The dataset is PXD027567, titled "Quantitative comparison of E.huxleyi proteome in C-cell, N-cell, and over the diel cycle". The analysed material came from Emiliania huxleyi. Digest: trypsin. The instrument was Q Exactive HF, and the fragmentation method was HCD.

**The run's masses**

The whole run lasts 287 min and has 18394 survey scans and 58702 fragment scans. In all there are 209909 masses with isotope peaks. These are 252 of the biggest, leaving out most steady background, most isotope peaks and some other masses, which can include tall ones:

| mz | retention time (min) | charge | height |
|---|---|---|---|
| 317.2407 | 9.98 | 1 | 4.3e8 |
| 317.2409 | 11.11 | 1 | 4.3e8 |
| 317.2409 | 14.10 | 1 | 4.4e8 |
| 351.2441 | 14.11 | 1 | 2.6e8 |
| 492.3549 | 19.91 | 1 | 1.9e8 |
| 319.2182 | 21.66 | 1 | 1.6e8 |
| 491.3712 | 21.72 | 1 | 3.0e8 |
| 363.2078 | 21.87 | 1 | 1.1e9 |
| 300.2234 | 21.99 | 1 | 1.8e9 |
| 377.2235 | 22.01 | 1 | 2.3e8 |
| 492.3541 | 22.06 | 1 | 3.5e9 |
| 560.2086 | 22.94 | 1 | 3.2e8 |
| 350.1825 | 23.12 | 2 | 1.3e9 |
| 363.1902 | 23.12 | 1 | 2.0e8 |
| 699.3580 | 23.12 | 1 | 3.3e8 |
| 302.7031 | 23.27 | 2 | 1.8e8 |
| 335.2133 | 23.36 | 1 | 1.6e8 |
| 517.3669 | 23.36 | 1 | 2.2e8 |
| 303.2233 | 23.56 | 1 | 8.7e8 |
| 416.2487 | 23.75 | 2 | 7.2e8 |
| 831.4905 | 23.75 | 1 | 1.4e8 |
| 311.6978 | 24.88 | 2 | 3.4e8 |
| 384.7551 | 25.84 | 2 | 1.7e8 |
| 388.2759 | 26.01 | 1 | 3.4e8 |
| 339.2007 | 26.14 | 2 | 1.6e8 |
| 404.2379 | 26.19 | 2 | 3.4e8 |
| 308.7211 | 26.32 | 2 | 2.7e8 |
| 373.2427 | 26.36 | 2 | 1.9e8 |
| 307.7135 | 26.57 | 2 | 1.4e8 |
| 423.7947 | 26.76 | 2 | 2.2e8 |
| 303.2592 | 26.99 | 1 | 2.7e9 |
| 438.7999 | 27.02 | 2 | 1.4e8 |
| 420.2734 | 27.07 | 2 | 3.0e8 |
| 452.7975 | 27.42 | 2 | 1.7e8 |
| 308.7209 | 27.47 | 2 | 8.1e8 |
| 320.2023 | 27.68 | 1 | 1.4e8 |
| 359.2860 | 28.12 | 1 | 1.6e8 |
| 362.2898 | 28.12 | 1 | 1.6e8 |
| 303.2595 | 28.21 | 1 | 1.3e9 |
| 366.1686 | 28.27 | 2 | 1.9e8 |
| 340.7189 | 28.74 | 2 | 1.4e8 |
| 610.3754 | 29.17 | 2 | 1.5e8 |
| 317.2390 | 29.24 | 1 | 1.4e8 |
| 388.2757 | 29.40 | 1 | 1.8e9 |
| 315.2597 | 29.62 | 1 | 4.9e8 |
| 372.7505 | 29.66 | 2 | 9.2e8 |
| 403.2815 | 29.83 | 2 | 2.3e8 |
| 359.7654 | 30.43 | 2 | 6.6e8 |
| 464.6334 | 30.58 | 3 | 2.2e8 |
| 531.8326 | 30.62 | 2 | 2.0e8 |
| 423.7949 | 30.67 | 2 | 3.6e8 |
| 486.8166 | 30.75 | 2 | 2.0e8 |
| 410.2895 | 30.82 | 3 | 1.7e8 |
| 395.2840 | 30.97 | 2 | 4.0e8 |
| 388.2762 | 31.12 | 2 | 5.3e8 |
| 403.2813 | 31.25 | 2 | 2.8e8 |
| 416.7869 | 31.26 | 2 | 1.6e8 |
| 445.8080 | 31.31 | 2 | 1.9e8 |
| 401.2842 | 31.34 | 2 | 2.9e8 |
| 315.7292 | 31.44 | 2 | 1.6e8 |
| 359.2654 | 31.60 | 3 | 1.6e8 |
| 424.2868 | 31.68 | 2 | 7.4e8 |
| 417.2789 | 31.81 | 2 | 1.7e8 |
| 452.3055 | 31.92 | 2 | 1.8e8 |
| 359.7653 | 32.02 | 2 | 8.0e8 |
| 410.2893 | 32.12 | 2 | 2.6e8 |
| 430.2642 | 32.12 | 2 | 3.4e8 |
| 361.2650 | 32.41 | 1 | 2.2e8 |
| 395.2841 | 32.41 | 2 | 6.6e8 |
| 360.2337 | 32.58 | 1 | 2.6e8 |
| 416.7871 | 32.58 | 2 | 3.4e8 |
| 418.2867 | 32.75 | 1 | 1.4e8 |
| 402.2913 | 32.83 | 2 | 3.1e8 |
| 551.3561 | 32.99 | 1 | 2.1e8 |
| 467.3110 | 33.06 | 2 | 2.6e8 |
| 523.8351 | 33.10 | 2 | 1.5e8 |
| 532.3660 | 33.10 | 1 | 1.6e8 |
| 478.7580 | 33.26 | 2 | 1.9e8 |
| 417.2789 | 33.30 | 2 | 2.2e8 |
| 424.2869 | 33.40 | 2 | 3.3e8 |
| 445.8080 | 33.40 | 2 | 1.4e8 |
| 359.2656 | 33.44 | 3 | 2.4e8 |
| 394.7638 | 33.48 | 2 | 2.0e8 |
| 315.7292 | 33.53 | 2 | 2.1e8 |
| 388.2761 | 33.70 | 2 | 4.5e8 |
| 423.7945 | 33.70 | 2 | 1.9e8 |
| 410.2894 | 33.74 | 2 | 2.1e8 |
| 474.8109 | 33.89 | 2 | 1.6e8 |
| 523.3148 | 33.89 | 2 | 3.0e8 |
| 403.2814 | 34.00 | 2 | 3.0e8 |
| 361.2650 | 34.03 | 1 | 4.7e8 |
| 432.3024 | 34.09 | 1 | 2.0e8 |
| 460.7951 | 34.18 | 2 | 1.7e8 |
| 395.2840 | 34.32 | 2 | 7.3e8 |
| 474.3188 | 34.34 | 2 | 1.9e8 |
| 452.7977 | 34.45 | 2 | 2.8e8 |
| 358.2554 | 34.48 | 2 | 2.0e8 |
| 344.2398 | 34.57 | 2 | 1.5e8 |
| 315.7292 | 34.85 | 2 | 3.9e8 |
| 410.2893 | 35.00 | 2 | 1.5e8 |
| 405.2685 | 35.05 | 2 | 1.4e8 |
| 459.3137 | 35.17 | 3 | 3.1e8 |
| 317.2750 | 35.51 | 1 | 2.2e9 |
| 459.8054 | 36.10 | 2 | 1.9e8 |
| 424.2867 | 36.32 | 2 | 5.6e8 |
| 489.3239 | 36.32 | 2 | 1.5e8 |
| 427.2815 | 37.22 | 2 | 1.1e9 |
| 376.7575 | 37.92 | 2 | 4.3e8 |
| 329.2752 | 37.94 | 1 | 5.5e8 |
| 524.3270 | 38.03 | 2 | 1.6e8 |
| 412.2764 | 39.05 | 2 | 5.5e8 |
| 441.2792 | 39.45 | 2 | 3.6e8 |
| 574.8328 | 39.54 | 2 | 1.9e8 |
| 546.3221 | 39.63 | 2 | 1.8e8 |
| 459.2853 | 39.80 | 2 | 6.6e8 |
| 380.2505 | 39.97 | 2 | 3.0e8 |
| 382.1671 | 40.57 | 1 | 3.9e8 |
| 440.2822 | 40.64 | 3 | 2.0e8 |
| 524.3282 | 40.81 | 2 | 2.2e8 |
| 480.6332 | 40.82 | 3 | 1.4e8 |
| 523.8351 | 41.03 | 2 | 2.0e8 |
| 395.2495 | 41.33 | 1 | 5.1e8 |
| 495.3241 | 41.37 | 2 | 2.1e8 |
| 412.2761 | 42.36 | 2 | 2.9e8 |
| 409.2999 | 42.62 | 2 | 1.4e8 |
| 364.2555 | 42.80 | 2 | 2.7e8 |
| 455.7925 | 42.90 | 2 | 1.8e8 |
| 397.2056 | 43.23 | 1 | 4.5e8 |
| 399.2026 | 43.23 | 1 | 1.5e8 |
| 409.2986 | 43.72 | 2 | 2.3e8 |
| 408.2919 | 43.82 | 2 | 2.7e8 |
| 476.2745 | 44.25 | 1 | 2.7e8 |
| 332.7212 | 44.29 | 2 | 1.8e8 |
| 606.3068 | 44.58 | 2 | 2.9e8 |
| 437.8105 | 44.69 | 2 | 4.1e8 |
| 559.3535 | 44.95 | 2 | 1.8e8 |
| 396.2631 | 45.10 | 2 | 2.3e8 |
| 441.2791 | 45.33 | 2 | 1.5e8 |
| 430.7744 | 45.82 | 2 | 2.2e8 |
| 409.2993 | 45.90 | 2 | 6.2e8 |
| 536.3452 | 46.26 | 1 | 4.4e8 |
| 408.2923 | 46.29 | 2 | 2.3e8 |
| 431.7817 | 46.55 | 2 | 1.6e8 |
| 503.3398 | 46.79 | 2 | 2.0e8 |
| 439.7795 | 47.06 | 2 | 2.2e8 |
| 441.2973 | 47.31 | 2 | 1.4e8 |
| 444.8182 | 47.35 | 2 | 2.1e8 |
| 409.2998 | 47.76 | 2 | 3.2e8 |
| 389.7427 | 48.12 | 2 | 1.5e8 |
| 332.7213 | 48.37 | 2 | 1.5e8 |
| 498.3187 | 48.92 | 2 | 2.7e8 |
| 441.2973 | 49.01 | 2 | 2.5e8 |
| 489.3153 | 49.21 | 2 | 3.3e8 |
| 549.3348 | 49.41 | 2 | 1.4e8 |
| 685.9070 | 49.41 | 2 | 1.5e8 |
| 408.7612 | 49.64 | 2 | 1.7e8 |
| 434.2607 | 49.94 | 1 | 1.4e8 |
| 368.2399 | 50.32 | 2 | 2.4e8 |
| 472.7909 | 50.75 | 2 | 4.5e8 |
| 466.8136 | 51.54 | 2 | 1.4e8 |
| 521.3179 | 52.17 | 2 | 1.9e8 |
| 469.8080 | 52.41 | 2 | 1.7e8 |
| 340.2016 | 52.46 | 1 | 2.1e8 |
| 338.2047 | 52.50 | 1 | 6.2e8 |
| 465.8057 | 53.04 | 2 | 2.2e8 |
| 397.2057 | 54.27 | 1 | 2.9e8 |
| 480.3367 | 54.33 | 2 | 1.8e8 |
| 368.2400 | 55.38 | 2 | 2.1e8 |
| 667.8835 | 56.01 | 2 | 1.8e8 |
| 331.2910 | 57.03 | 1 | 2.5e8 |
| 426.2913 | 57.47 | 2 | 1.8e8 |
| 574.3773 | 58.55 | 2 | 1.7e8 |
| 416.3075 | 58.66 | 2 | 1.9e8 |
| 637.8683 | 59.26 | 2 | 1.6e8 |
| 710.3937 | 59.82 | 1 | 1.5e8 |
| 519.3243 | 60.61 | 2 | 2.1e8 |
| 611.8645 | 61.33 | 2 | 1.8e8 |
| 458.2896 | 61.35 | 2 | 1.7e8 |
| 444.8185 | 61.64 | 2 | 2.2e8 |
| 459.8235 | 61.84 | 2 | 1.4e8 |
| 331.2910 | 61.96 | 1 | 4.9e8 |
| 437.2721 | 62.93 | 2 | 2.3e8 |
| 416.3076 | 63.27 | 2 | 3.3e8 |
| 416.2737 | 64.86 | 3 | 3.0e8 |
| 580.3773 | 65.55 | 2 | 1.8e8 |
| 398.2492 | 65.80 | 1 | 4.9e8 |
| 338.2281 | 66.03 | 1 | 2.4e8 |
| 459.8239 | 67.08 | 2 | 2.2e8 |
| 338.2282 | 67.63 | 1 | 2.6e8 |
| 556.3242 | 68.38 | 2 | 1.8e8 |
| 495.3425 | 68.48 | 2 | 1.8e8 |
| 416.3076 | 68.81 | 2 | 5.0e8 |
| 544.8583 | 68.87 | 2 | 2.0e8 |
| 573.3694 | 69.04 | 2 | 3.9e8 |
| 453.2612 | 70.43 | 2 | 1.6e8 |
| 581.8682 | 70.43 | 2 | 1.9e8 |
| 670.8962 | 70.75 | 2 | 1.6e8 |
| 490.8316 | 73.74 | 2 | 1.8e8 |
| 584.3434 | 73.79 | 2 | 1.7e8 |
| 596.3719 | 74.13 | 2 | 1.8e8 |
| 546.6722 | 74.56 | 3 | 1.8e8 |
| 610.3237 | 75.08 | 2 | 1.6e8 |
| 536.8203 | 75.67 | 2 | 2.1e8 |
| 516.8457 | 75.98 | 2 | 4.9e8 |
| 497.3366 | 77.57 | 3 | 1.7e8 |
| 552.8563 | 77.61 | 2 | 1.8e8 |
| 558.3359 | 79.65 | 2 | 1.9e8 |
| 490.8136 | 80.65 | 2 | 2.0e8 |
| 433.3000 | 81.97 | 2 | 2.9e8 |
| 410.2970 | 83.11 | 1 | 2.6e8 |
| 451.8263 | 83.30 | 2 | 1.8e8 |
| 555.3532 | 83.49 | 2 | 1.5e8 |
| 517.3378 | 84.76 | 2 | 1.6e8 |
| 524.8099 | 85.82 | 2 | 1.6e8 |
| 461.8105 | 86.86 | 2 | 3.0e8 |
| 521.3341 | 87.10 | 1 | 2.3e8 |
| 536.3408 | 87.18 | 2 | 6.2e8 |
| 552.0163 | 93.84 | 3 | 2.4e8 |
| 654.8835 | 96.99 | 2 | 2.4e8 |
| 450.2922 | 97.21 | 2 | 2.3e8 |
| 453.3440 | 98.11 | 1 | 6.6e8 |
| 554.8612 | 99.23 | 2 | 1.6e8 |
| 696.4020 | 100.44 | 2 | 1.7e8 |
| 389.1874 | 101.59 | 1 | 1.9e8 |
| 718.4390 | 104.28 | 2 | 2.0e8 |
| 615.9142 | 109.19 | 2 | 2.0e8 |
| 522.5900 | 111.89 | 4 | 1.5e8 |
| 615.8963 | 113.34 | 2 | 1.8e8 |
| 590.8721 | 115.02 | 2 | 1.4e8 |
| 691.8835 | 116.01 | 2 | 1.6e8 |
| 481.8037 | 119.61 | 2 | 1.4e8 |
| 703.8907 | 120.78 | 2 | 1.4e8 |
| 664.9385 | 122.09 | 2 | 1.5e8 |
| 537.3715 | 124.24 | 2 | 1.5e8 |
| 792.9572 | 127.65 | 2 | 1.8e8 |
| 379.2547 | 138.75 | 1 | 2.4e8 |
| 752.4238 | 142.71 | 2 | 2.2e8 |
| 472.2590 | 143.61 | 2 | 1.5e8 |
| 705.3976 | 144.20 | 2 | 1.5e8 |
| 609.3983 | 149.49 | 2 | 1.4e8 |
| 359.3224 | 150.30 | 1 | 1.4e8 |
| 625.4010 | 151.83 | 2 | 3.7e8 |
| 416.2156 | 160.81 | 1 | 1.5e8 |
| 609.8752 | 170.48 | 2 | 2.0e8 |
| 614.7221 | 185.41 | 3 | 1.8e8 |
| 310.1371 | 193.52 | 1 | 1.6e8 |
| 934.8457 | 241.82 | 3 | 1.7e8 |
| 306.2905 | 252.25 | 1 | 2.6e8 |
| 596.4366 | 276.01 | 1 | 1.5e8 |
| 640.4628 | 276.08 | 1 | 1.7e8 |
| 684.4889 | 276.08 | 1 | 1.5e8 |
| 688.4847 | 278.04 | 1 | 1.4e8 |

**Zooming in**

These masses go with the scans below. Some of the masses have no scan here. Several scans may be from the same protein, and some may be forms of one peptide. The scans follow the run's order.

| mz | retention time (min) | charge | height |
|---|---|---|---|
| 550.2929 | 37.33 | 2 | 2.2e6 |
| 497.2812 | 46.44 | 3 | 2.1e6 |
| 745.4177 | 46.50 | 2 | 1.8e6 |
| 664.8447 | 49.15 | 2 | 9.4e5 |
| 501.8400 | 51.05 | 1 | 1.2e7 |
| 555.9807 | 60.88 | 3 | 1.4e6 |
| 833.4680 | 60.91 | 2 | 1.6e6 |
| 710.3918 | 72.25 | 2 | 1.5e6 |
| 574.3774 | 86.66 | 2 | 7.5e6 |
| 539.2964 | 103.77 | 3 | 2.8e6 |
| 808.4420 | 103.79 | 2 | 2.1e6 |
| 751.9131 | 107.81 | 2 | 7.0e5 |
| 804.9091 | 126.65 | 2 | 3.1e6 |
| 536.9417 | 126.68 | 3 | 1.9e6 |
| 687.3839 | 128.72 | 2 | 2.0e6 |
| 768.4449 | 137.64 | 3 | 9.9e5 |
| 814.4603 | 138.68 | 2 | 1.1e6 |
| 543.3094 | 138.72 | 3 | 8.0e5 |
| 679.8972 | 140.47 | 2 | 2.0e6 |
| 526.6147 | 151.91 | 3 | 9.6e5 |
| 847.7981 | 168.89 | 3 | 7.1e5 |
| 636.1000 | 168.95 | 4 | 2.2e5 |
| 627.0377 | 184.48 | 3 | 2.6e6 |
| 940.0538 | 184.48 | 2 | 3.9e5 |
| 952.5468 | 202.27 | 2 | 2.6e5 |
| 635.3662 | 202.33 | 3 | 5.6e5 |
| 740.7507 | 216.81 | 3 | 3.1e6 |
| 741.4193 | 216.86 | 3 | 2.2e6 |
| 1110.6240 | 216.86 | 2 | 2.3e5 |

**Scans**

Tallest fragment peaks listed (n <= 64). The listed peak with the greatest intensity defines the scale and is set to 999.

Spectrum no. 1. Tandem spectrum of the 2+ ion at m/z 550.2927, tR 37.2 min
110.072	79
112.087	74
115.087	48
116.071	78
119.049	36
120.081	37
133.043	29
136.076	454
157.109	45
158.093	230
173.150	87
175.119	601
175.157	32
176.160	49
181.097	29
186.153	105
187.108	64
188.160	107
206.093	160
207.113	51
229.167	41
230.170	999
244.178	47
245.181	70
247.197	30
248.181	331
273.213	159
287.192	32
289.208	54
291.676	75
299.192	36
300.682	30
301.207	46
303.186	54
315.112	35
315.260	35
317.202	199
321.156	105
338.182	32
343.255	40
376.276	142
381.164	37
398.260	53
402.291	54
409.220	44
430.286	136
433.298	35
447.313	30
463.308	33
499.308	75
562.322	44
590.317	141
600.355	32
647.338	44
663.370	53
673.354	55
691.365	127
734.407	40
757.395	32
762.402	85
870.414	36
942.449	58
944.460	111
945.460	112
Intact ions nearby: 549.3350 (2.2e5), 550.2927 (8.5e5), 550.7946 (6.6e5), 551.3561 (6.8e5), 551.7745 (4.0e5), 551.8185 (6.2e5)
Interpreted peaks: 175.119 y1, 338.182 y2, 409.220 y3, 317.202 b1, 430.286 b2, 590.317 b3, 691.365 b4, 762.402 b5, 157.109 y1-H2O, 158.093 y1-NH3, 321.156 y2-NH3, 673.354 b4-H2O, 289.208 a1, 402.291 a2, 562.322 a3, 663.370 a4, 734.407 a5, 112.087 immonium R-NH3, 133.043 immonium C(cam), 136.076 immonium Y, 230.170 cleaved tag
Peptide: [TMT6plex]-SLC[Carbamidomethyl]TAYR
Certainty: firm

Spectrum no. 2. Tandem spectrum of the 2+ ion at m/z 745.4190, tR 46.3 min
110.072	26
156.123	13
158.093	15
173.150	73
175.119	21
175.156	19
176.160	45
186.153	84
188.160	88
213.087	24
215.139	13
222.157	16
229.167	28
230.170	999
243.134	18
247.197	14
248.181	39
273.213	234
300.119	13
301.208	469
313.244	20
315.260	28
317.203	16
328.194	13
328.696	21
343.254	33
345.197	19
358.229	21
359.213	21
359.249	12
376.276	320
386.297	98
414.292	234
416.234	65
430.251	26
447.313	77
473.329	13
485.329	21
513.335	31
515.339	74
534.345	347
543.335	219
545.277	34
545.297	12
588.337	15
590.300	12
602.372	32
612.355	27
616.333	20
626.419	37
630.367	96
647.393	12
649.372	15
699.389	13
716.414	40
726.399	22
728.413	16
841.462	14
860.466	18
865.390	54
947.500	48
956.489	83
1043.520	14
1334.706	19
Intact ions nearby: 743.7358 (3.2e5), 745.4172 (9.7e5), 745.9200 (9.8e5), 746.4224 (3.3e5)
Interpreted peaks: 376.276 y1, 447.313 y2, 534.345 y3, 649.372 y4, 860.466 y6, 947.500 y7, 301.208 b1, 414.292 b2, 543.335 b3, 630.367 b4, 841.462 b6, 956.489 b7, 1043.520 b8, 359.249 y1-NH3, 728.413 y5-H2O, 612.355 b4-H2O, 726.399 b5-H2O, 273.213 a1, 386.297 a2, 515.339 a3, 602.372 a4, 213.087 int(PD), 215.139 int(LE-CO), 243.134 int(LE), 300.119 int(PDS), 230.170 cleaved tag
Peptide: [TMT6plex]-ALESNPDSAK[TMT6plex]
Certainty: firm

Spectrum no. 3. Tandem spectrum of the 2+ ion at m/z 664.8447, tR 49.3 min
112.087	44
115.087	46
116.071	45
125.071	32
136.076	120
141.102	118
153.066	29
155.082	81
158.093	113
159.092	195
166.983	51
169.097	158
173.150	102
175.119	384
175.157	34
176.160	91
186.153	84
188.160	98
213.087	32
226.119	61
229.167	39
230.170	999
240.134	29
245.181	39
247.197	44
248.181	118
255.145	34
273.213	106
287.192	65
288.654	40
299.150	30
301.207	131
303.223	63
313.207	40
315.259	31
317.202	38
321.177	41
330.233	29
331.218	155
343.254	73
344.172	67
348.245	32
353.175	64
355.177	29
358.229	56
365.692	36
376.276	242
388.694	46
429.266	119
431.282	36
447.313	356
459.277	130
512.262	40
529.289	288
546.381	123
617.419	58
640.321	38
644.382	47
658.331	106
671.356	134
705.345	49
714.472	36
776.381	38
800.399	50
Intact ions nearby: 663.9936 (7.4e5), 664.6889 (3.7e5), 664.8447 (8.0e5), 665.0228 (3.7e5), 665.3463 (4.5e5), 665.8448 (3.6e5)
Interpreted peaks: 175.119 y1, 529.289 y4, 658.331 y5, 331.218 b1, 459.277 b2, 671.356 b4, 800.399 b5, 158.093 y1-NH3, 344.172 y2-NH3, 512.262 y4-NH3, 640.321 y5-H2O, 303.223 a1, 431.282 a2, 355.177 int(PAW), 112.087 immonium R-NH3, 159.092 immonium W, 230.170 cleaved tag
Peptide: [TMT6plex]-TQPDEPAWR
Certainty: fair

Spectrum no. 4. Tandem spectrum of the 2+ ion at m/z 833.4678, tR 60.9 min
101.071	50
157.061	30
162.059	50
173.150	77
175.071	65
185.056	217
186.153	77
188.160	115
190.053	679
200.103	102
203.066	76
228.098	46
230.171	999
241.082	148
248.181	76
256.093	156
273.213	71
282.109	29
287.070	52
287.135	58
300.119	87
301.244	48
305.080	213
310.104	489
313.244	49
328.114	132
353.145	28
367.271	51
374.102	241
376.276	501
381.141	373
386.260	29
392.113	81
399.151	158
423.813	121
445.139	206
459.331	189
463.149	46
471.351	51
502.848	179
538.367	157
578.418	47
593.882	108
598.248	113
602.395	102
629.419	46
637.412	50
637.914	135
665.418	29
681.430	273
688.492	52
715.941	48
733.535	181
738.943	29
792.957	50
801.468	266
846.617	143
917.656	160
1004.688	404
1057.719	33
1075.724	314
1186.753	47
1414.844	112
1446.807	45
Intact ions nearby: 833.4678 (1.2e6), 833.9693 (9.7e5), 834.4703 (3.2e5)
Interpreted peaks: 376.276 y1, 733.535 y2, 846.617 y3, 917.656 y4, 1004.688 y5, 502.848 y5++, 1075.724 y6, 538.367 y6++, 602.395 y7++, 637.914 y8++, 681.430 y9++, 738.943 y10++, 190.053 b1, 305.080 b2, 392.113 b3, 463.149 b4, 1057.719 y6-H2O, 1186.753 y7-NH3, 593.882 y7-NH3++, 241.082 b2-CH4SO, 287.070 b2-H2O, 328.114 b3-CH4SO, 374.102 b3-H2O, 399.151 b4-CH4SO, 445.139 b4-H2O, 598.248 b6-CH4SO, 162.059 a1, 801.468 p-CH4SO++, 175.071 int(DS-CO), 185.056 int(DS-H2O), 200.103 int(AQ), 203.066 int(DS), 287.135 int(SAQ), 471.351 int(LK[TMT6plex]), 629.419 int(SALK[TMT6plex]), 101.071 immonium Q, 230.171 cleaved tag
Peptide: [Acetyl]-M[Oxidation]DSAQASALK[TMT6plex]K[TMT6plex]
Certainty: firm

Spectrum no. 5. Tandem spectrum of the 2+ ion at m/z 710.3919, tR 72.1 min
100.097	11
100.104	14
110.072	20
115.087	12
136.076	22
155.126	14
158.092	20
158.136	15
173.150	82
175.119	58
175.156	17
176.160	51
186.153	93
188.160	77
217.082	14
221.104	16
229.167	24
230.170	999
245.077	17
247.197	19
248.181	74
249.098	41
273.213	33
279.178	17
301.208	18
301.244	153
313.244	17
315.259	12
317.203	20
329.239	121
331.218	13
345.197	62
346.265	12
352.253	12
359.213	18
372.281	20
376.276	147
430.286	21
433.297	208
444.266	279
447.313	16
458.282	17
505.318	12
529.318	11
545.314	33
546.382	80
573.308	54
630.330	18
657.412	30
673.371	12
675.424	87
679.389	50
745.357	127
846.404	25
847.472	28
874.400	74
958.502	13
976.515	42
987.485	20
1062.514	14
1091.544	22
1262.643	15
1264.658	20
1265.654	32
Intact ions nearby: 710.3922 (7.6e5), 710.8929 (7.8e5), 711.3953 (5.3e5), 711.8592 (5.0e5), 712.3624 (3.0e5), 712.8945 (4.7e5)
Interpreted peaks: 376.276 y1, 433.297 y2, 546.382 y3, 675.424 y4, 847.472 y6, 976.515 y7, 1091.544 y8, 329.239 b1, 444.266 b2, 573.308 b3, 630.330 b4, 745.357 b5, 874.400 b6, 987.485 b7, 657.412 y4-H2O, 958.502 y7-H2O, 301.244 a1, 545.314 a3, 846.404 a6, 217.082 int(DE-CO), 245.077 int(DE), 230.170 cleaved tag
Peptide: [TMT6plex]-VDEGDEIGK[TMT6plex]
Certainty: firm

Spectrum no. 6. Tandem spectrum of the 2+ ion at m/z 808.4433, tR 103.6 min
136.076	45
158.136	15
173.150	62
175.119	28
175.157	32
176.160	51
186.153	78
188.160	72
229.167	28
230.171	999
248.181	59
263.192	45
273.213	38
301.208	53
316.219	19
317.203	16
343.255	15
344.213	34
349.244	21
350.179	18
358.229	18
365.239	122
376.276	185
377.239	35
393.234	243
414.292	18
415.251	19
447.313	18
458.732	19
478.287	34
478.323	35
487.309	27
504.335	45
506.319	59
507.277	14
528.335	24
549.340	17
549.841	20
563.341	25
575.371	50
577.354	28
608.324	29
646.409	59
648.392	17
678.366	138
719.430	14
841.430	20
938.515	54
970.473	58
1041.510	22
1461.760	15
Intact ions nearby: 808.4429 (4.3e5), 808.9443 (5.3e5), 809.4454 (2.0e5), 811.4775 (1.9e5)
Interpreted peaks: 376.276 y1, 504.335 y2, 575.371 y3, 646.409 y4, 938.515 y6, 393.234 b1, 506.319 b2, 563.341 b3, 678.366 b4, 841.430 b5, 970.473 b6, 1041.510 b7, 487.309 y2-NH3, 365.239 a1, 478.323 a2, 136.076 immonium Y, 230.171 cleaved tag
Peptide: [TMT6plex]-YLGDYEAAQK[TMT6plex]
Certainty: firm

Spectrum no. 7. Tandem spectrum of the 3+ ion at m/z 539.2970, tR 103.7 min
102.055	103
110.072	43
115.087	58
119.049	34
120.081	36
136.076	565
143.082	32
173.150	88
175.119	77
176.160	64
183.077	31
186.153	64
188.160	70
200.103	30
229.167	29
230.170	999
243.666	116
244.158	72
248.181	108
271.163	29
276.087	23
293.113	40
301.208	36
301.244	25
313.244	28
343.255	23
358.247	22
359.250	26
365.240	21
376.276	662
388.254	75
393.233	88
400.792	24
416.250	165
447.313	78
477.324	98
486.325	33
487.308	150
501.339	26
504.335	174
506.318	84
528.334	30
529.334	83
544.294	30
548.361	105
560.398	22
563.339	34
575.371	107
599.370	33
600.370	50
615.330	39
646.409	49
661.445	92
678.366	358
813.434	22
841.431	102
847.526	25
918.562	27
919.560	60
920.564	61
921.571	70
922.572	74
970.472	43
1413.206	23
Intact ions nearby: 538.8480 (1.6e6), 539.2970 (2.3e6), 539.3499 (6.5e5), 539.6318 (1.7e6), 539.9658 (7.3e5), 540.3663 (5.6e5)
Same neutral mass as scan 6, in a different charge state and at about the same time. Shared peaks include that scan's b3, b4, b5, b6, y1, y2, y3 and y4.
Interpreted peaks: 376.276 y1, 504.335 y2, 575.371 y3, 646.409 y4, 393.233 b1, 506.318 b2, 563.339 b3, 678.366 b4, 841.431 b5, 970.472 b6, 359.250 y1-NH3, 486.325 y2-H2O, 487.308 y2-NH3, 244.158 y2-NH3++, 365.240 a1, 813.434 a5, 115.087 int(AA-CO), 143.082 int(AA), 200.103 int(AQ), 293.113 int(YE), 102.055 immonium E, 136.076 immonium Y, 230.170 cleaved tag
Peptide: [TMT6plex]-YLGDYEAAQK[TMT6plex]
Certainty: firm

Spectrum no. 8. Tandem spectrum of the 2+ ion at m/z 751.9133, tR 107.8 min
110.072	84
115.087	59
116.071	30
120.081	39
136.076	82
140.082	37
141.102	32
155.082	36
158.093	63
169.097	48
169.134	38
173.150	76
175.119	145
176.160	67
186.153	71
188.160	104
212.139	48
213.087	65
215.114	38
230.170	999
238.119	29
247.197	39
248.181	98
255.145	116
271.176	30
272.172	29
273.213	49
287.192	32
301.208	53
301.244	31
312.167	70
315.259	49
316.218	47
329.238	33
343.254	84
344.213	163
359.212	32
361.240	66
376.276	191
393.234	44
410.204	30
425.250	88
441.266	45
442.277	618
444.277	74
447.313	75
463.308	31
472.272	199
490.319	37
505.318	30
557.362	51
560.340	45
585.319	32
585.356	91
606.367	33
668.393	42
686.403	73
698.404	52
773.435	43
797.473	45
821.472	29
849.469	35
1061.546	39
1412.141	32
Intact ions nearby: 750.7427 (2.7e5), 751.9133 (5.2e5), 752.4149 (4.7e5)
Interpreted peaks: 175.119 y1, 272.172 y2, 442.277 y4, 344.213 b1, 472.272 b2, 585.356 b3, 686.403 b4, 849.469 b5, 1061.546 b7, 158.093 y1-NH3, 255.145 y2-NH3, 312.167 y3-NH3, 425.250 y4-NH3, 668.393 b4-H2O, 316.218 a1, 444.277 a2, 557.362 a3, 821.472 a5, 136.076 immonium Y, 230.170 cleaved tag
Peptide: [TMT6plex]-NQITYPDLGPR
Certainty: firm

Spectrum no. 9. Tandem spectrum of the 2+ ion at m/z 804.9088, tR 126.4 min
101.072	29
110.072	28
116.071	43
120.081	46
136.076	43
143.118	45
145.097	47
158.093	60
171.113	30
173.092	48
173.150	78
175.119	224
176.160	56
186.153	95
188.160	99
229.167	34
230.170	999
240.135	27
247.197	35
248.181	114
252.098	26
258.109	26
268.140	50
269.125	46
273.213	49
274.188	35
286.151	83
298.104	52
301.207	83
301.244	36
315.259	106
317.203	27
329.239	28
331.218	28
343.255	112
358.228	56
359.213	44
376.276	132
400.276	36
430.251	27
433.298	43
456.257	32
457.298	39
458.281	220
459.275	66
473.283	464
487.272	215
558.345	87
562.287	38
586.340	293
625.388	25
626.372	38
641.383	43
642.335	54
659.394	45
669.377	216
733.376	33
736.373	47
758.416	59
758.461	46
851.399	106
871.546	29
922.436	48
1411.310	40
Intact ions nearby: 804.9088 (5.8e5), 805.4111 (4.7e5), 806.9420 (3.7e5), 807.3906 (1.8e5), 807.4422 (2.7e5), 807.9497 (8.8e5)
Interpreted peaks: 175.119 y1, 473.283 y4, 758.416 y7, 343.255 b1, 458.281 b2, 736.373 b4, 851.399 b5, 922.436 b6, 158.093 y1-NH3, 286.151 y2-NH3, 456.257 y4-NH3, 315.259 a1, 101.072 immonium Q, 136.076 immonium Y, 230.170 cleaved tag
Peptide: [TMT6plex]-IDYDDAVDGIQR
Certainty: firm

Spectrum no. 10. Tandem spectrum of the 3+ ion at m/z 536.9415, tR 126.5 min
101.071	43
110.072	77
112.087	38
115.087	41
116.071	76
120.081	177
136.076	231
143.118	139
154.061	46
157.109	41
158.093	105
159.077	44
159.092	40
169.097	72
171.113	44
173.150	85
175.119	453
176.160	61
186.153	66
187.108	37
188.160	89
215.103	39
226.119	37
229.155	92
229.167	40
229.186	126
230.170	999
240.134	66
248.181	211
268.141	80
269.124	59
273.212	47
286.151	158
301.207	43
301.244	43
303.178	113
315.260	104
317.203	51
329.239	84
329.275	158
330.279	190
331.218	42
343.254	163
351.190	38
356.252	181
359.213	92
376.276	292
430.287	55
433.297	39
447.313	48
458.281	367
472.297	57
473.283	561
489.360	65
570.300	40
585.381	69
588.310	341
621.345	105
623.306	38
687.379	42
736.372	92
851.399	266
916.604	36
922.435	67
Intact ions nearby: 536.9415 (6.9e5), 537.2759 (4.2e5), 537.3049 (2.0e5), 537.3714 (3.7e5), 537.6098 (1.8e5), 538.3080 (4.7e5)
The same neutral mass as scan 9, at another charge and at about the same time. The peaks in common include that scan's b1, b2, b4, b5, b6, y1 and y4.
Interpreted peaks: 175.119 y1, 303.178 y2, 473.283 y4, 588.310 y5, 687.379 y6, 343.254 b1, 458.281 b2, 621.345 b3, 736.372 b4, 851.399 b5, 922.435 b6, 157.109 y1-H2O, 158.093 y1-NH3, 286.151 y2-NH3, 570.300 y5-H2O, 315.260 a1, 430.287 a2, 143.118 int(AV-CO), 171.113 int(AV), 187.108 int(VD-CO), 215.103 int(VD), 101.071 immonium Q, 112.087 immonium R-NH3, 136.076 immonium Y, 230.170 cleaved tag
Peptide: [TMT6plex]-IDYDDAVDGIQR
Certainty: firm

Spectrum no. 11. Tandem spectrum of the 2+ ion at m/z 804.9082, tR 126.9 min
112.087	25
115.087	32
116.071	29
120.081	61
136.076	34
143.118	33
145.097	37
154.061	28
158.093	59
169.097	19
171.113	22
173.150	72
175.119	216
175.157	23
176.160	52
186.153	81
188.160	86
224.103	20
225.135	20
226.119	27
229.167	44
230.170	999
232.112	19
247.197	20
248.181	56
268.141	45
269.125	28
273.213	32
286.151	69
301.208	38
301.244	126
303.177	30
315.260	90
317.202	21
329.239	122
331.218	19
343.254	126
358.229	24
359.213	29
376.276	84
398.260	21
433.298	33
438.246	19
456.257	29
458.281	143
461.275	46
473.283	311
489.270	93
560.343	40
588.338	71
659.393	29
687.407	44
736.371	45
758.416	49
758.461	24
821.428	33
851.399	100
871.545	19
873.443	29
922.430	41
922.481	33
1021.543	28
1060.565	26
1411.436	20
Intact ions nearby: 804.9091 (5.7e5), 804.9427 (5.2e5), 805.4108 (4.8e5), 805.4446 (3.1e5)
The same neutral mass as scan 10, at another charge and at about the same time. Shared peaks include that scan's b1, b2, b4, b5, b6, y1, y2 and y4.
Interpreted peaks: 175.119 y1, 303.177 y2, 473.283 y4, 758.416 y7, 873.443 y8, 343.254 b1, 458.281 b2, 736.371 b4, 851.399 b5, 922.430 b6, 158.093 y1-NH3, 286.151 y2-NH3, 456.257 y4-NH3, 315.260 a1, 112.087 immonium R-NH3, 136.076 immonium Y, 230.170 cleaved tag
Peptide: [TMT6plex]-IDYDDAVDGIQR
Certainty: firm
Another precursor seems to contribute: [TMT6plex]-VC[Carbamidomethyl]VVTGGTGFVGAR/2 at m/z 804.94, with 489.270 b2, 588.338 b3, 687.407 b4, 821.428 y9, 1021.543 y11, 1060.565 b9

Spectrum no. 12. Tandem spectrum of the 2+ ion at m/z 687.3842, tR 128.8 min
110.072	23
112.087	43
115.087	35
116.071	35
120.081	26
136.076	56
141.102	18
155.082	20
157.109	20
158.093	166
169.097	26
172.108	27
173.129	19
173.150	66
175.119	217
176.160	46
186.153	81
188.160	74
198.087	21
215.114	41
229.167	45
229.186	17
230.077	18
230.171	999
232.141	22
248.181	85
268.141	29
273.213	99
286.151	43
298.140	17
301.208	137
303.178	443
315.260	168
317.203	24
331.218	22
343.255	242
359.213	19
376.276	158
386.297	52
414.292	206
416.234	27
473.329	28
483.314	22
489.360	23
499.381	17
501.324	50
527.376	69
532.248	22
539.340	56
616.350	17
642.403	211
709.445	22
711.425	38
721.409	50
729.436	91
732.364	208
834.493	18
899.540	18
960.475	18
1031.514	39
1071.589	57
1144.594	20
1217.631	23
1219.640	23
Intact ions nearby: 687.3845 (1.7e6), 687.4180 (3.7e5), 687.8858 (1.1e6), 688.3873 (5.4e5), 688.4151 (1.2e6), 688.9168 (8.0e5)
Interpreted peaks: 175.119 y1, 232.141 y2, 303.178 y3, 532.248 y6, 732.364 y8, 960.475 y10, 1031.514 y11, 343.255 b1, 414.292 b2, 527.376 b3, 642.403 b4, 729.436 b5, 899.540 b7, 1071.589 b9, 157.109 y1-H2O, 158.093 y1-NH3, 215.114 y2-NH3, 286.151 y3-NH3, 711.425 b5-H2O, 315.260 a1, 386.297 a2, 499.381 a3, 230.077 int(GGD), 112.087 immonium R-NH3, 230.171 cleaved tag
Peptide: [TMT6plex]-LALDSLGGDAGR
Certainty: firm

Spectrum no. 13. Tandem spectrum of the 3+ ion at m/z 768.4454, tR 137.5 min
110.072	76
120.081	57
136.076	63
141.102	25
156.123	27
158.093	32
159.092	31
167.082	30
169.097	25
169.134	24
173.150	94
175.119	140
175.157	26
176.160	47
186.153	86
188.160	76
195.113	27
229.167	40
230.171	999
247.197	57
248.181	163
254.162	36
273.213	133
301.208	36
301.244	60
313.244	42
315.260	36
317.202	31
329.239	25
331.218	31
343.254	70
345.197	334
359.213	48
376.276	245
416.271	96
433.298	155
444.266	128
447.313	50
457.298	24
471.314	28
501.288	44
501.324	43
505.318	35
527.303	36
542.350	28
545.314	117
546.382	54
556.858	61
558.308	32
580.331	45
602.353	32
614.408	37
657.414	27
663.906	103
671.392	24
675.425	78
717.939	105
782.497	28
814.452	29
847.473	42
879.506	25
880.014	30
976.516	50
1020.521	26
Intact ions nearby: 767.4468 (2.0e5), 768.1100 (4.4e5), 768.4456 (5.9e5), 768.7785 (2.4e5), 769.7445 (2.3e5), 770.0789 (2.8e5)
Interpreted peaks: 376.276 y1, 433.298 y2, 546.382 y3, 675.425 y4, 847.473 y6, 976.516 y7, 879.506 y12++, 345.197 b1, 444.266 b2, 545.314 b3, 556.858 b6++, 663.906 b8++, 814.452 b11++, 657.414 y4-H2O, 527.303 b3-H2O, 317.202 a1, 416.271 a2, 782.497 int(PLK[TMT6plex]VD), 230.171 cleaved tag, 880.014 y12++ iso1
Peptide: [TMT6plex]-DVTPLK[TMT6plex]VDEGDEIGK[TMT6plex] picked at isotope +1
Certainty: firm

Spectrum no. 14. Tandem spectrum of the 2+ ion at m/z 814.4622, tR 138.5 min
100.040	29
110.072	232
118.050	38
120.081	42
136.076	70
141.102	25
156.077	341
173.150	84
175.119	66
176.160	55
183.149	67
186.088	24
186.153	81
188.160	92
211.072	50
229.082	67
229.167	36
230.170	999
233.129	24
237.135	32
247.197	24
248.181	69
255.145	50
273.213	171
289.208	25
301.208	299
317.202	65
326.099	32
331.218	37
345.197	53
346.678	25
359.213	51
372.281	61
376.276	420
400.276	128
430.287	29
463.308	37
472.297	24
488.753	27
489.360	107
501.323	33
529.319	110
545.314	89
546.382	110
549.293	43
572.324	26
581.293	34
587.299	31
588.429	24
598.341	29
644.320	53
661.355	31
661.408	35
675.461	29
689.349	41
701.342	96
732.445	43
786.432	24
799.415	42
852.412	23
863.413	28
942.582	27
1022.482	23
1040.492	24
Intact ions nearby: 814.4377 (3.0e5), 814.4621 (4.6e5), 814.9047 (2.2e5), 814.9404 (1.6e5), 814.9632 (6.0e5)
Interpreted peaks: 376.276 y1, 489.360 y2, 588.429 y3, 675.461 y4, 301.208 b1, 400.276 b2, 529.319 b3, 689.349 b4, 852.412 b5, 1040.492 b7, 1022.482 b7-H2O, 273.213 a1, 372.281 a2, 501.323 a3, 661.355 a4, 136.076 immonium Y, 230.170 cleaved tag
Peptide: [TMT6plex]-AVEC[Carbamidomethyl]YTSVLK[TMT6plex]
Certainty: firm

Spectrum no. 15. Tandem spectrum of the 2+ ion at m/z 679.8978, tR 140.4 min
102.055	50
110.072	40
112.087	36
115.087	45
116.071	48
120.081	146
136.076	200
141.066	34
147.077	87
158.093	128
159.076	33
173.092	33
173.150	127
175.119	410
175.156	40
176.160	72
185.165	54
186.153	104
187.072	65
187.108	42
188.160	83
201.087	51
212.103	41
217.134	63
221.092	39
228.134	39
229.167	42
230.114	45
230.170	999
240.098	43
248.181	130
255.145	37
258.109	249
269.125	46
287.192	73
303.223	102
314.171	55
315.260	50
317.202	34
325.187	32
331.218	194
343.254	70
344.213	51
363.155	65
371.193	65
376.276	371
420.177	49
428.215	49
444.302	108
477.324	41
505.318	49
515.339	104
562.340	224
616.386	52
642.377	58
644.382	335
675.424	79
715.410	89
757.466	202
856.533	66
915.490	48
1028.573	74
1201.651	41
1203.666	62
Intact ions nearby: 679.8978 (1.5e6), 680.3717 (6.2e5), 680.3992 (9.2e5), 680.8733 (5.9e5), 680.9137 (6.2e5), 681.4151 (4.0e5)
Interpreted peaks: 175.119 y1, 715.410 y6, 915.490 y8, 1028.573 y9, 331.218 b1, 444.302 b2, 515.339 b3, 644.382 b4, 757.466 b5, 856.533 b6, 158.093 y1-NH3, 303.223 a1, 616.386 a4, 314.171 int(LAE), 428.215 int(VQAE), 102.055 immonium E, 112.087 immonium R-NH3, 230.170 cleaved tag
Peptide: [TMT6plex]-TLAELVQAER
Certainty: firm

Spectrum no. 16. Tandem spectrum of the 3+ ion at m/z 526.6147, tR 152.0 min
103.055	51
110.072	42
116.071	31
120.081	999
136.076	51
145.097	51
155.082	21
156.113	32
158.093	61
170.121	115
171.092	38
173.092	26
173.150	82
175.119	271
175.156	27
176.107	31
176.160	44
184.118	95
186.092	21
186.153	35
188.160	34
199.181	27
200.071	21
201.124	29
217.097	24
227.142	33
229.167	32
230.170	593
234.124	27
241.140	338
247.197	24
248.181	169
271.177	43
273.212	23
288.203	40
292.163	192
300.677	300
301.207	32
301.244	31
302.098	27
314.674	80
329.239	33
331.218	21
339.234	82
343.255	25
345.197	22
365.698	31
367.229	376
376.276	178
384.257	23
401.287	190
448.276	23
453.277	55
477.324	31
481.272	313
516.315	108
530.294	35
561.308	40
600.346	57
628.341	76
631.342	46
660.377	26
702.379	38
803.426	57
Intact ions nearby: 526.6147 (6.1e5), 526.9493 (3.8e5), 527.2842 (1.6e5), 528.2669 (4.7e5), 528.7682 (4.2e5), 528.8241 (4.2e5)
Interpreted peaks: 175.119 y1, 288.203 y2, 401.287 y3, 516.315 y4, 631.342 y5, 702.379 y6, 803.426 y7, 367.229 b1, 184.118 b1++, 481.272 b2, 241.140 b2++, 628.341 b3, 314.674 b3++, 158.093 y1-NH3, 271.177 y2-NH3, 384.257 y3-NH3, 339.234 a1, 453.277 a2, 600.346 a3, 145.097 int(TA-CO), 155.082 int(TA-H2O), 173.092 int(TA), 302.098 int(ADD), 110.072 immonium H, 120.081 immonium F, 230.170 cleaved tag
Peptide: [TMT6plex]-HNFFTADDLLR
Certainty: firm

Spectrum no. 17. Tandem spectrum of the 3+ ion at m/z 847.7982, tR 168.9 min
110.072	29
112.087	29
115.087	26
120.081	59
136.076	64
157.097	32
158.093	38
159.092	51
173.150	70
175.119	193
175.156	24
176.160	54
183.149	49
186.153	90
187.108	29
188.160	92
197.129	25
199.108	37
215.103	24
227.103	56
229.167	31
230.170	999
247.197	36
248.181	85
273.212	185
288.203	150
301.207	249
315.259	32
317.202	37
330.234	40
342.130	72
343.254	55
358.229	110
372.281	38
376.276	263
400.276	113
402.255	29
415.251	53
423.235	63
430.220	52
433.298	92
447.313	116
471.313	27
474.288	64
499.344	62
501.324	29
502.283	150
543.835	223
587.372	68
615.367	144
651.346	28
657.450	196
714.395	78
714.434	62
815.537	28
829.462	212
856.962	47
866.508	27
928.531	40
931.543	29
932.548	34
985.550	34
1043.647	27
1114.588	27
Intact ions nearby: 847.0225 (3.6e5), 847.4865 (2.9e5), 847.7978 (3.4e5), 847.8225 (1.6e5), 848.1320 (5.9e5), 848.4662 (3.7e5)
Interpreted peaks: 376.276 y1, 447.313 y2, 657.450 y4, 543.835 y7++, 714.395 y10++, 856.962 y13++, 301.207 b1, 358.229 b2, 415.251 b3, 502.283 b4, 615.367 b5, 714.434 b6, 829.462 b7, 928.531 b8, 985.550 b9, 1114.588 b10, 273.212 a1, 330.234 a2, 474.288 a4, 587.372 a5, 157.097 int(VG), 187.108 int(VD-CO), 199.108 int(EP-CO), 215.103 int(VD), 227.103 int(EP), 342.130 int(PED), 430.220 int(WSR), 112.087 immonium R-NH3, 159.092 immonium W, 230.170 cleaved tag
Peptide: [TMT6plex]-AGGSLVDVGEPEDWSRPIAK[TMT6plex]
Certainty: firm
Another precursor seems to contribute: [TMT6plex]-LK[TMT6plex]DLDLDFTR/2 at m/z 847.50, with 175.119 y1, 423.235 y3, 651.346 y5, 815.537 b3, 1043.647 b5

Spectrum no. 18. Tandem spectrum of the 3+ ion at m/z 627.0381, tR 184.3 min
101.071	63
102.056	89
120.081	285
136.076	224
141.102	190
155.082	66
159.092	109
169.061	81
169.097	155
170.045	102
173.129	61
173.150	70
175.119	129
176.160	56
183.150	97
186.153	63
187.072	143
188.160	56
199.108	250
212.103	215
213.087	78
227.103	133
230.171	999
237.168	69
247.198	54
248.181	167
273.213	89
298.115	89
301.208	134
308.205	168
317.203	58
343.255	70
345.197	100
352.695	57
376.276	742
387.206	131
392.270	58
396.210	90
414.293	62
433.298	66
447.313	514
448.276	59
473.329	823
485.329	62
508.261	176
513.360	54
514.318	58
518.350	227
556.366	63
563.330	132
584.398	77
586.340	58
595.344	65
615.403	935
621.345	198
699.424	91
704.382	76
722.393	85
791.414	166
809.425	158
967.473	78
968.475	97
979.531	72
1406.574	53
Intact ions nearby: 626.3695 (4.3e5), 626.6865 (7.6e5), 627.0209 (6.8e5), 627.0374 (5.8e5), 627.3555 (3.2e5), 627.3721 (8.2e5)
Interpreted peaks: 376.276 y1, 447.313 y2, 518.350 y3, 615.403 y4, 308.205 y4++, 345.197 b1, 508.261 b2, 621.345 b3, 722.393 b4, 809.425 b5, 979.531 b7, 704.382 b4-H2O, 791.414 b5-H2O, 317.203 a1, 136.076 immonium Y, 230.171 cleaved tag
Peptide: [TMT6plex]-DYLTSLGATIPAAK[TMT6plex]
Certainty: firm

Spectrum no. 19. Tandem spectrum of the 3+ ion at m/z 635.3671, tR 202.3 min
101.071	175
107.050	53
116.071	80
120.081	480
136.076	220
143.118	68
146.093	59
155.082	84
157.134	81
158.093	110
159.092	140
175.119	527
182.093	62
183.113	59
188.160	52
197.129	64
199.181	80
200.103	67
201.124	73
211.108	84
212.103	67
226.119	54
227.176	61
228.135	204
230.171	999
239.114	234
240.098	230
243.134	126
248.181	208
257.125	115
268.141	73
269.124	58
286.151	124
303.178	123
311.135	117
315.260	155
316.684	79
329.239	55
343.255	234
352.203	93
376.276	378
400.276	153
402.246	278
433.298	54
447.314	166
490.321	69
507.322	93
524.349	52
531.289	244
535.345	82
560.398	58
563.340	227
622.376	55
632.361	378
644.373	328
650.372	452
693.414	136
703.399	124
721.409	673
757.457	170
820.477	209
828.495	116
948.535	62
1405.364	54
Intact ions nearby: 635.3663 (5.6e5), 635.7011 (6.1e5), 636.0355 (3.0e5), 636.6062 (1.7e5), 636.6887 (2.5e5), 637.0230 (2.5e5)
Interpreted peaks: 175.119 y1, 303.178 y2, 402.246 y3, 531.289 y4, 644.373 y5, 757.457 y6, 828.495 y7, 343.255 b1, 400.276 b2, 563.340 b3, 650.372 b4, 721.409 b5, 820.477 b6, 948.535 b7, 158.093 y1-NH3, 286.151 y2-NH3, 632.361 b4-H2O, 703.399 b5-H2O, 315.260 a1, 535.345 a3, 622.376 a4, 693.414 a5, 199.181 int(LL-CO), 200.103 int(QA), 227.176 int(LL), 228.135 int(VQ), 243.134 int(LE), 257.125 int(QQ), 101.071 immonium Q, 136.076 immonium Y, 230.171 cleaved tag
Peptide: [TMT6plex]-LGYSAVQQALLEVQR
Certainty: firm

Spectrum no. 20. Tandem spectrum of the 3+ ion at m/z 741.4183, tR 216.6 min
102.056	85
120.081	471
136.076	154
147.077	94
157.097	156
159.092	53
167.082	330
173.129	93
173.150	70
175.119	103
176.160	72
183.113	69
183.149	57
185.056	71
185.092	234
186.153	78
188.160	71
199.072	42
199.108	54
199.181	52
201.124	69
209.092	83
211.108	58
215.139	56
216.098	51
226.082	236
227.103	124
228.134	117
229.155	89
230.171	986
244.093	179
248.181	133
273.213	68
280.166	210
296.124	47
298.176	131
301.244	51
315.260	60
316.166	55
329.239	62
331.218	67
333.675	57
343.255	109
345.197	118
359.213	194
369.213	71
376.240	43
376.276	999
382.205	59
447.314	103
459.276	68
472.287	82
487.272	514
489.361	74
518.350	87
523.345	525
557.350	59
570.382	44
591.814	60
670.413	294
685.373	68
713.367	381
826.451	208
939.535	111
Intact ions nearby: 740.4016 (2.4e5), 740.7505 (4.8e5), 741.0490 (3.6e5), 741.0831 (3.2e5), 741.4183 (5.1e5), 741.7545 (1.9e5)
Interpreted peaks: 376.276 y1, 523.345 y2, 670.413 y3, 359.213 b1, 487.272 b2, 713.367 b4, 826.451 b5, 939.535 b6, 331.218 a1, 459.276 a2, 685.373 a4, 280.166 int(PSL-H2O), 298.176 int(PSL), 369.213 int(PSLA), 102.056 immonium E, 120.081 immonium F, 230.171 cleaved tag
Peptide: [TMT6plex]-EQPELLNEPSLAFFK[TMT6plex] picked at isotope +2
Certainty: firm

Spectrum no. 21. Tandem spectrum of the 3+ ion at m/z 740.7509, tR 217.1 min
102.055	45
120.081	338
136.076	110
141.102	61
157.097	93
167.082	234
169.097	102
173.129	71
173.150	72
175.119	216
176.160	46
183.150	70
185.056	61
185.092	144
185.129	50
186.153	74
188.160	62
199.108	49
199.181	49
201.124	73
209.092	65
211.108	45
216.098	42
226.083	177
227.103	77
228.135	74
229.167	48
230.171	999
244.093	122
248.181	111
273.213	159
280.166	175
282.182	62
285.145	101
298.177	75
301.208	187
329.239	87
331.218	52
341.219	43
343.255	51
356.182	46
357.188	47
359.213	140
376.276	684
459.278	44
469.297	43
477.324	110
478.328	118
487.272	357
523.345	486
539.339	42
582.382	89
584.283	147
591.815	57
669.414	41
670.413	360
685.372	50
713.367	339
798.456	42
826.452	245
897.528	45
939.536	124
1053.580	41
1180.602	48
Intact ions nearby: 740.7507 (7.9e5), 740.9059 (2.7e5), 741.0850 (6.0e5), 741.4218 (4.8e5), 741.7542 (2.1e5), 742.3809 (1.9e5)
Interpreted peaks: 376.276 y1, 523.345 y2, 670.413 y3, 359.213 b1, 487.272 b2, 713.367 b4, 826.452 b5, 939.536 b6, 1053.580 b7, 331.218 a1, 459.278 a2, 685.372 a4, 798.456 a5, 280.166 int(PSL-H2O), 298.177 int(PSL), 341.219 int(LLN), 102.055 immonium E, 120.081 immonium F, 230.171 cleaved tag
Peptide: [TMT6plex]-EQPELLNEPSLAFFK[TMT6plex]
Certainty: firm
Another precursor seems to contribute: [TMT6plex]-APALLSDFFDR/2 at m/z 740.91, with 175.119 y1, 469.297 b3, 582.382 b4, 584.283 y4, 897.528 b7, 1180.602 y10

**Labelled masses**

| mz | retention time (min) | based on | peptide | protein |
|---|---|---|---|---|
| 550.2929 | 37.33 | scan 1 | [TMT6plex]-SLC[Carbamidomethyl]TAYR | enoyl-[acyl-carrier-protein] reductase (R1BTJ0) |
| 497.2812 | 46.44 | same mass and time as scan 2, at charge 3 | [TMT6plex]-ALESNPDSAK[TMT6plex] | Hsp70-interacting protein N-terminal domain-containing protein (R1G853) |
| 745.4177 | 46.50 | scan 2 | [TMT6plex]-ALESNPDSAK[TMT6plex] | Hsp70-interacting protein N-terminal domain-containing protein (R1G853) |
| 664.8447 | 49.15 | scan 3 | [TMT6plex]-TQPDEPAWR (uncertain) | (S)-ureidoglycine aminohydrolase cupin domain-containing protein (A0A7S3TB74), if the peptide is right |
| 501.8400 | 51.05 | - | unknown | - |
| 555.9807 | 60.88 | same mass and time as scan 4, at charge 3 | [Acetyl]-M[Oxidation]DSAQASALK[TMT6plex]K[TMT6plex] | Hsp70-interacting protein N-terminal domain-containing protein (R1G853) |
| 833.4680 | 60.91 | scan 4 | [Acetyl]-M[Oxidation]DSAQASALK[TMT6plex]K[TMT6plex] | Hsp70-interacting protein N-terminal domain-containing protein (R1G853) |
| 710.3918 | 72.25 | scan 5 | [TMT6plex]-VDEGDEIGK[TMT6plex] | enoyl-[acyl-carrier-protein] reductase (R1BTJ0) |
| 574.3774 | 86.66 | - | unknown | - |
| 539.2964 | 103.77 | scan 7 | [TMT6plex]-YLGDYEAAQK[TMT6plex] | Hsp70-interacting protein N-terminal domain-containing protein (R1G853) |
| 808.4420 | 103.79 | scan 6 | [TMT6plex]-YLGDYEAAQK[TMT6plex] | Hsp70-interacting protein N-terminal domain-containing protein (R1G853) |
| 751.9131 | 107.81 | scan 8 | [TMT6plex]-NQITYPDLGPR | Signal recognition particle subunit SRP68 (A0A7S3T9Z8) |
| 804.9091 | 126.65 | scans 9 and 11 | [TMT6plex]-IDYDDAVDGIQR | Hsp70-interacting protein N-terminal domain-containing protein (R1G853) |
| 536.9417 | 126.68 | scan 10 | [TMT6plex]-IDYDDAVDGIQR | Hsp70-interacting protein N-terminal domain-containing protein (R1G853) |
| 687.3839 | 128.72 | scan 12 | [TMT6plex]-LALDSLGGDAGR | enoyl-[acyl-carrier-protein] reductase (R1BTJ0) |
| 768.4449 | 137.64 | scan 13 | [TMT6plex]-DVTPLK[TMT6plex]VDEGDEIGK[TMT6plex] picked at isotope +1 | enoyl-[acyl-carrier-protein] reductase (R1BTJ0) |
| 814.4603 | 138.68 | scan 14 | [TMT6plex]-AVEC[Carbamidomethyl]YTSVLK[TMT6plex] | Hsp70-interacting protein N-terminal domain-containing protein (R1G853) |
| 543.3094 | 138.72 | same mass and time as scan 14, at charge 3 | [TMT6plex]-AVEC[Carbamidomethyl]YTSVLK[TMT6plex] | Hsp70-interacting protein N-terminal domain-containing protein (R1G853) |
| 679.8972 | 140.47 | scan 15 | [TMT6plex]-TLAELVQAER | enoyl-[acyl-carrier-protein] reductase (R1BTJ0) |
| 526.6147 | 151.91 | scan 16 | [TMT6plex]-HNFFTADDLLR | enoyl-[acyl-carrier-protein] reductase (R1BTJ0) |
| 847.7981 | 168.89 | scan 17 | [TMT6plex]-AGGSLVDVGEPEDWSRPIAK[TMT6plex] | (S)-ureidoglycine aminohydrolase cupin domain-containing protein (A0A7S3TB74) |
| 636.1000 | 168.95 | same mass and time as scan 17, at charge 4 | [TMT6plex]-AGGSLVDVGEPEDWSRPIAK[TMT6plex] | (S)-ureidoglycine aminohydrolase cupin domain-containing protein (A0A7S3TB74) |
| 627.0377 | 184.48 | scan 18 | [TMT6plex]-DYLTSLGATIPAAK[TMT6plex] | Hsp70-interacting protein N-terminal domain-containing protein (R1G853) |
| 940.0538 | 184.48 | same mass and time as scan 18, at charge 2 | [TMT6plex]-DYLTSLGATIPAAK[TMT6plex] | Hsp70-interacting protein N-terminal domain-containing protein (R1G853) |
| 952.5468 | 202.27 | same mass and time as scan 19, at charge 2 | [TMT6plex]-LGYSAVQQALLEVQR | Signal recognition particle subunit SRP68 (A0A7S3T9Z8) |
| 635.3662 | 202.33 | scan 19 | [TMT6plex]-LGYSAVQQALLEVQR | Signal recognition particle subunit SRP68 (A0A7S3T9Z8) |
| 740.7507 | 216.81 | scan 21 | [TMT6plex]-EQPELLNEPSLAFFK[TMT6plex] | Hsp70-interacting protein N-terminal domain-containing protein (R1G853) |
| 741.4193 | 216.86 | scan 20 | [TMT6plex]-EQPELLNEPSLAFFK[TMT6plex] picked at isotope +2 | Hsp70-interacting protein N-terminal domain-containing protein (R1G853) |
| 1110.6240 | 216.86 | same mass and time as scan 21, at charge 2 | [TMT6plex]-EQPELLNEPSLAFFK[TMT6plex] | Hsp70-interacting protein N-terminal domain-containing protein (R1G853) |

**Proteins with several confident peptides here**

- Scans 1, 5, 12, 13, 15 and 16: 6 peptides of enoyl-[acyl-carrier-protein] reductase (EMIHUDRAFT_451950, R1BTJ0). These scans cover residues 158-168, 286-300, 337-343, 427-438 and 498-507 of its 678 residues.
- Scans 2, 4, 6, 7, 9, 10, 11, 14, 18, 20 and 21: 7 peptides of Hsp70-interacting protein N-terminal domain-containing protein (EMIHUDRAFT_447541, R1G853). These scans cover residues 1-11, 18-46, 156-165, 196-205, 216-225 and 233-244 of its 400 residues.
- Scans 8 and 19: 2 peptides of Signal recognition particle subunit SRP68 (EHUX00137_LOCUS33971, A0A7S3T9Z8). These scans cover residues 294-308 and 599-609 of its 624 residues.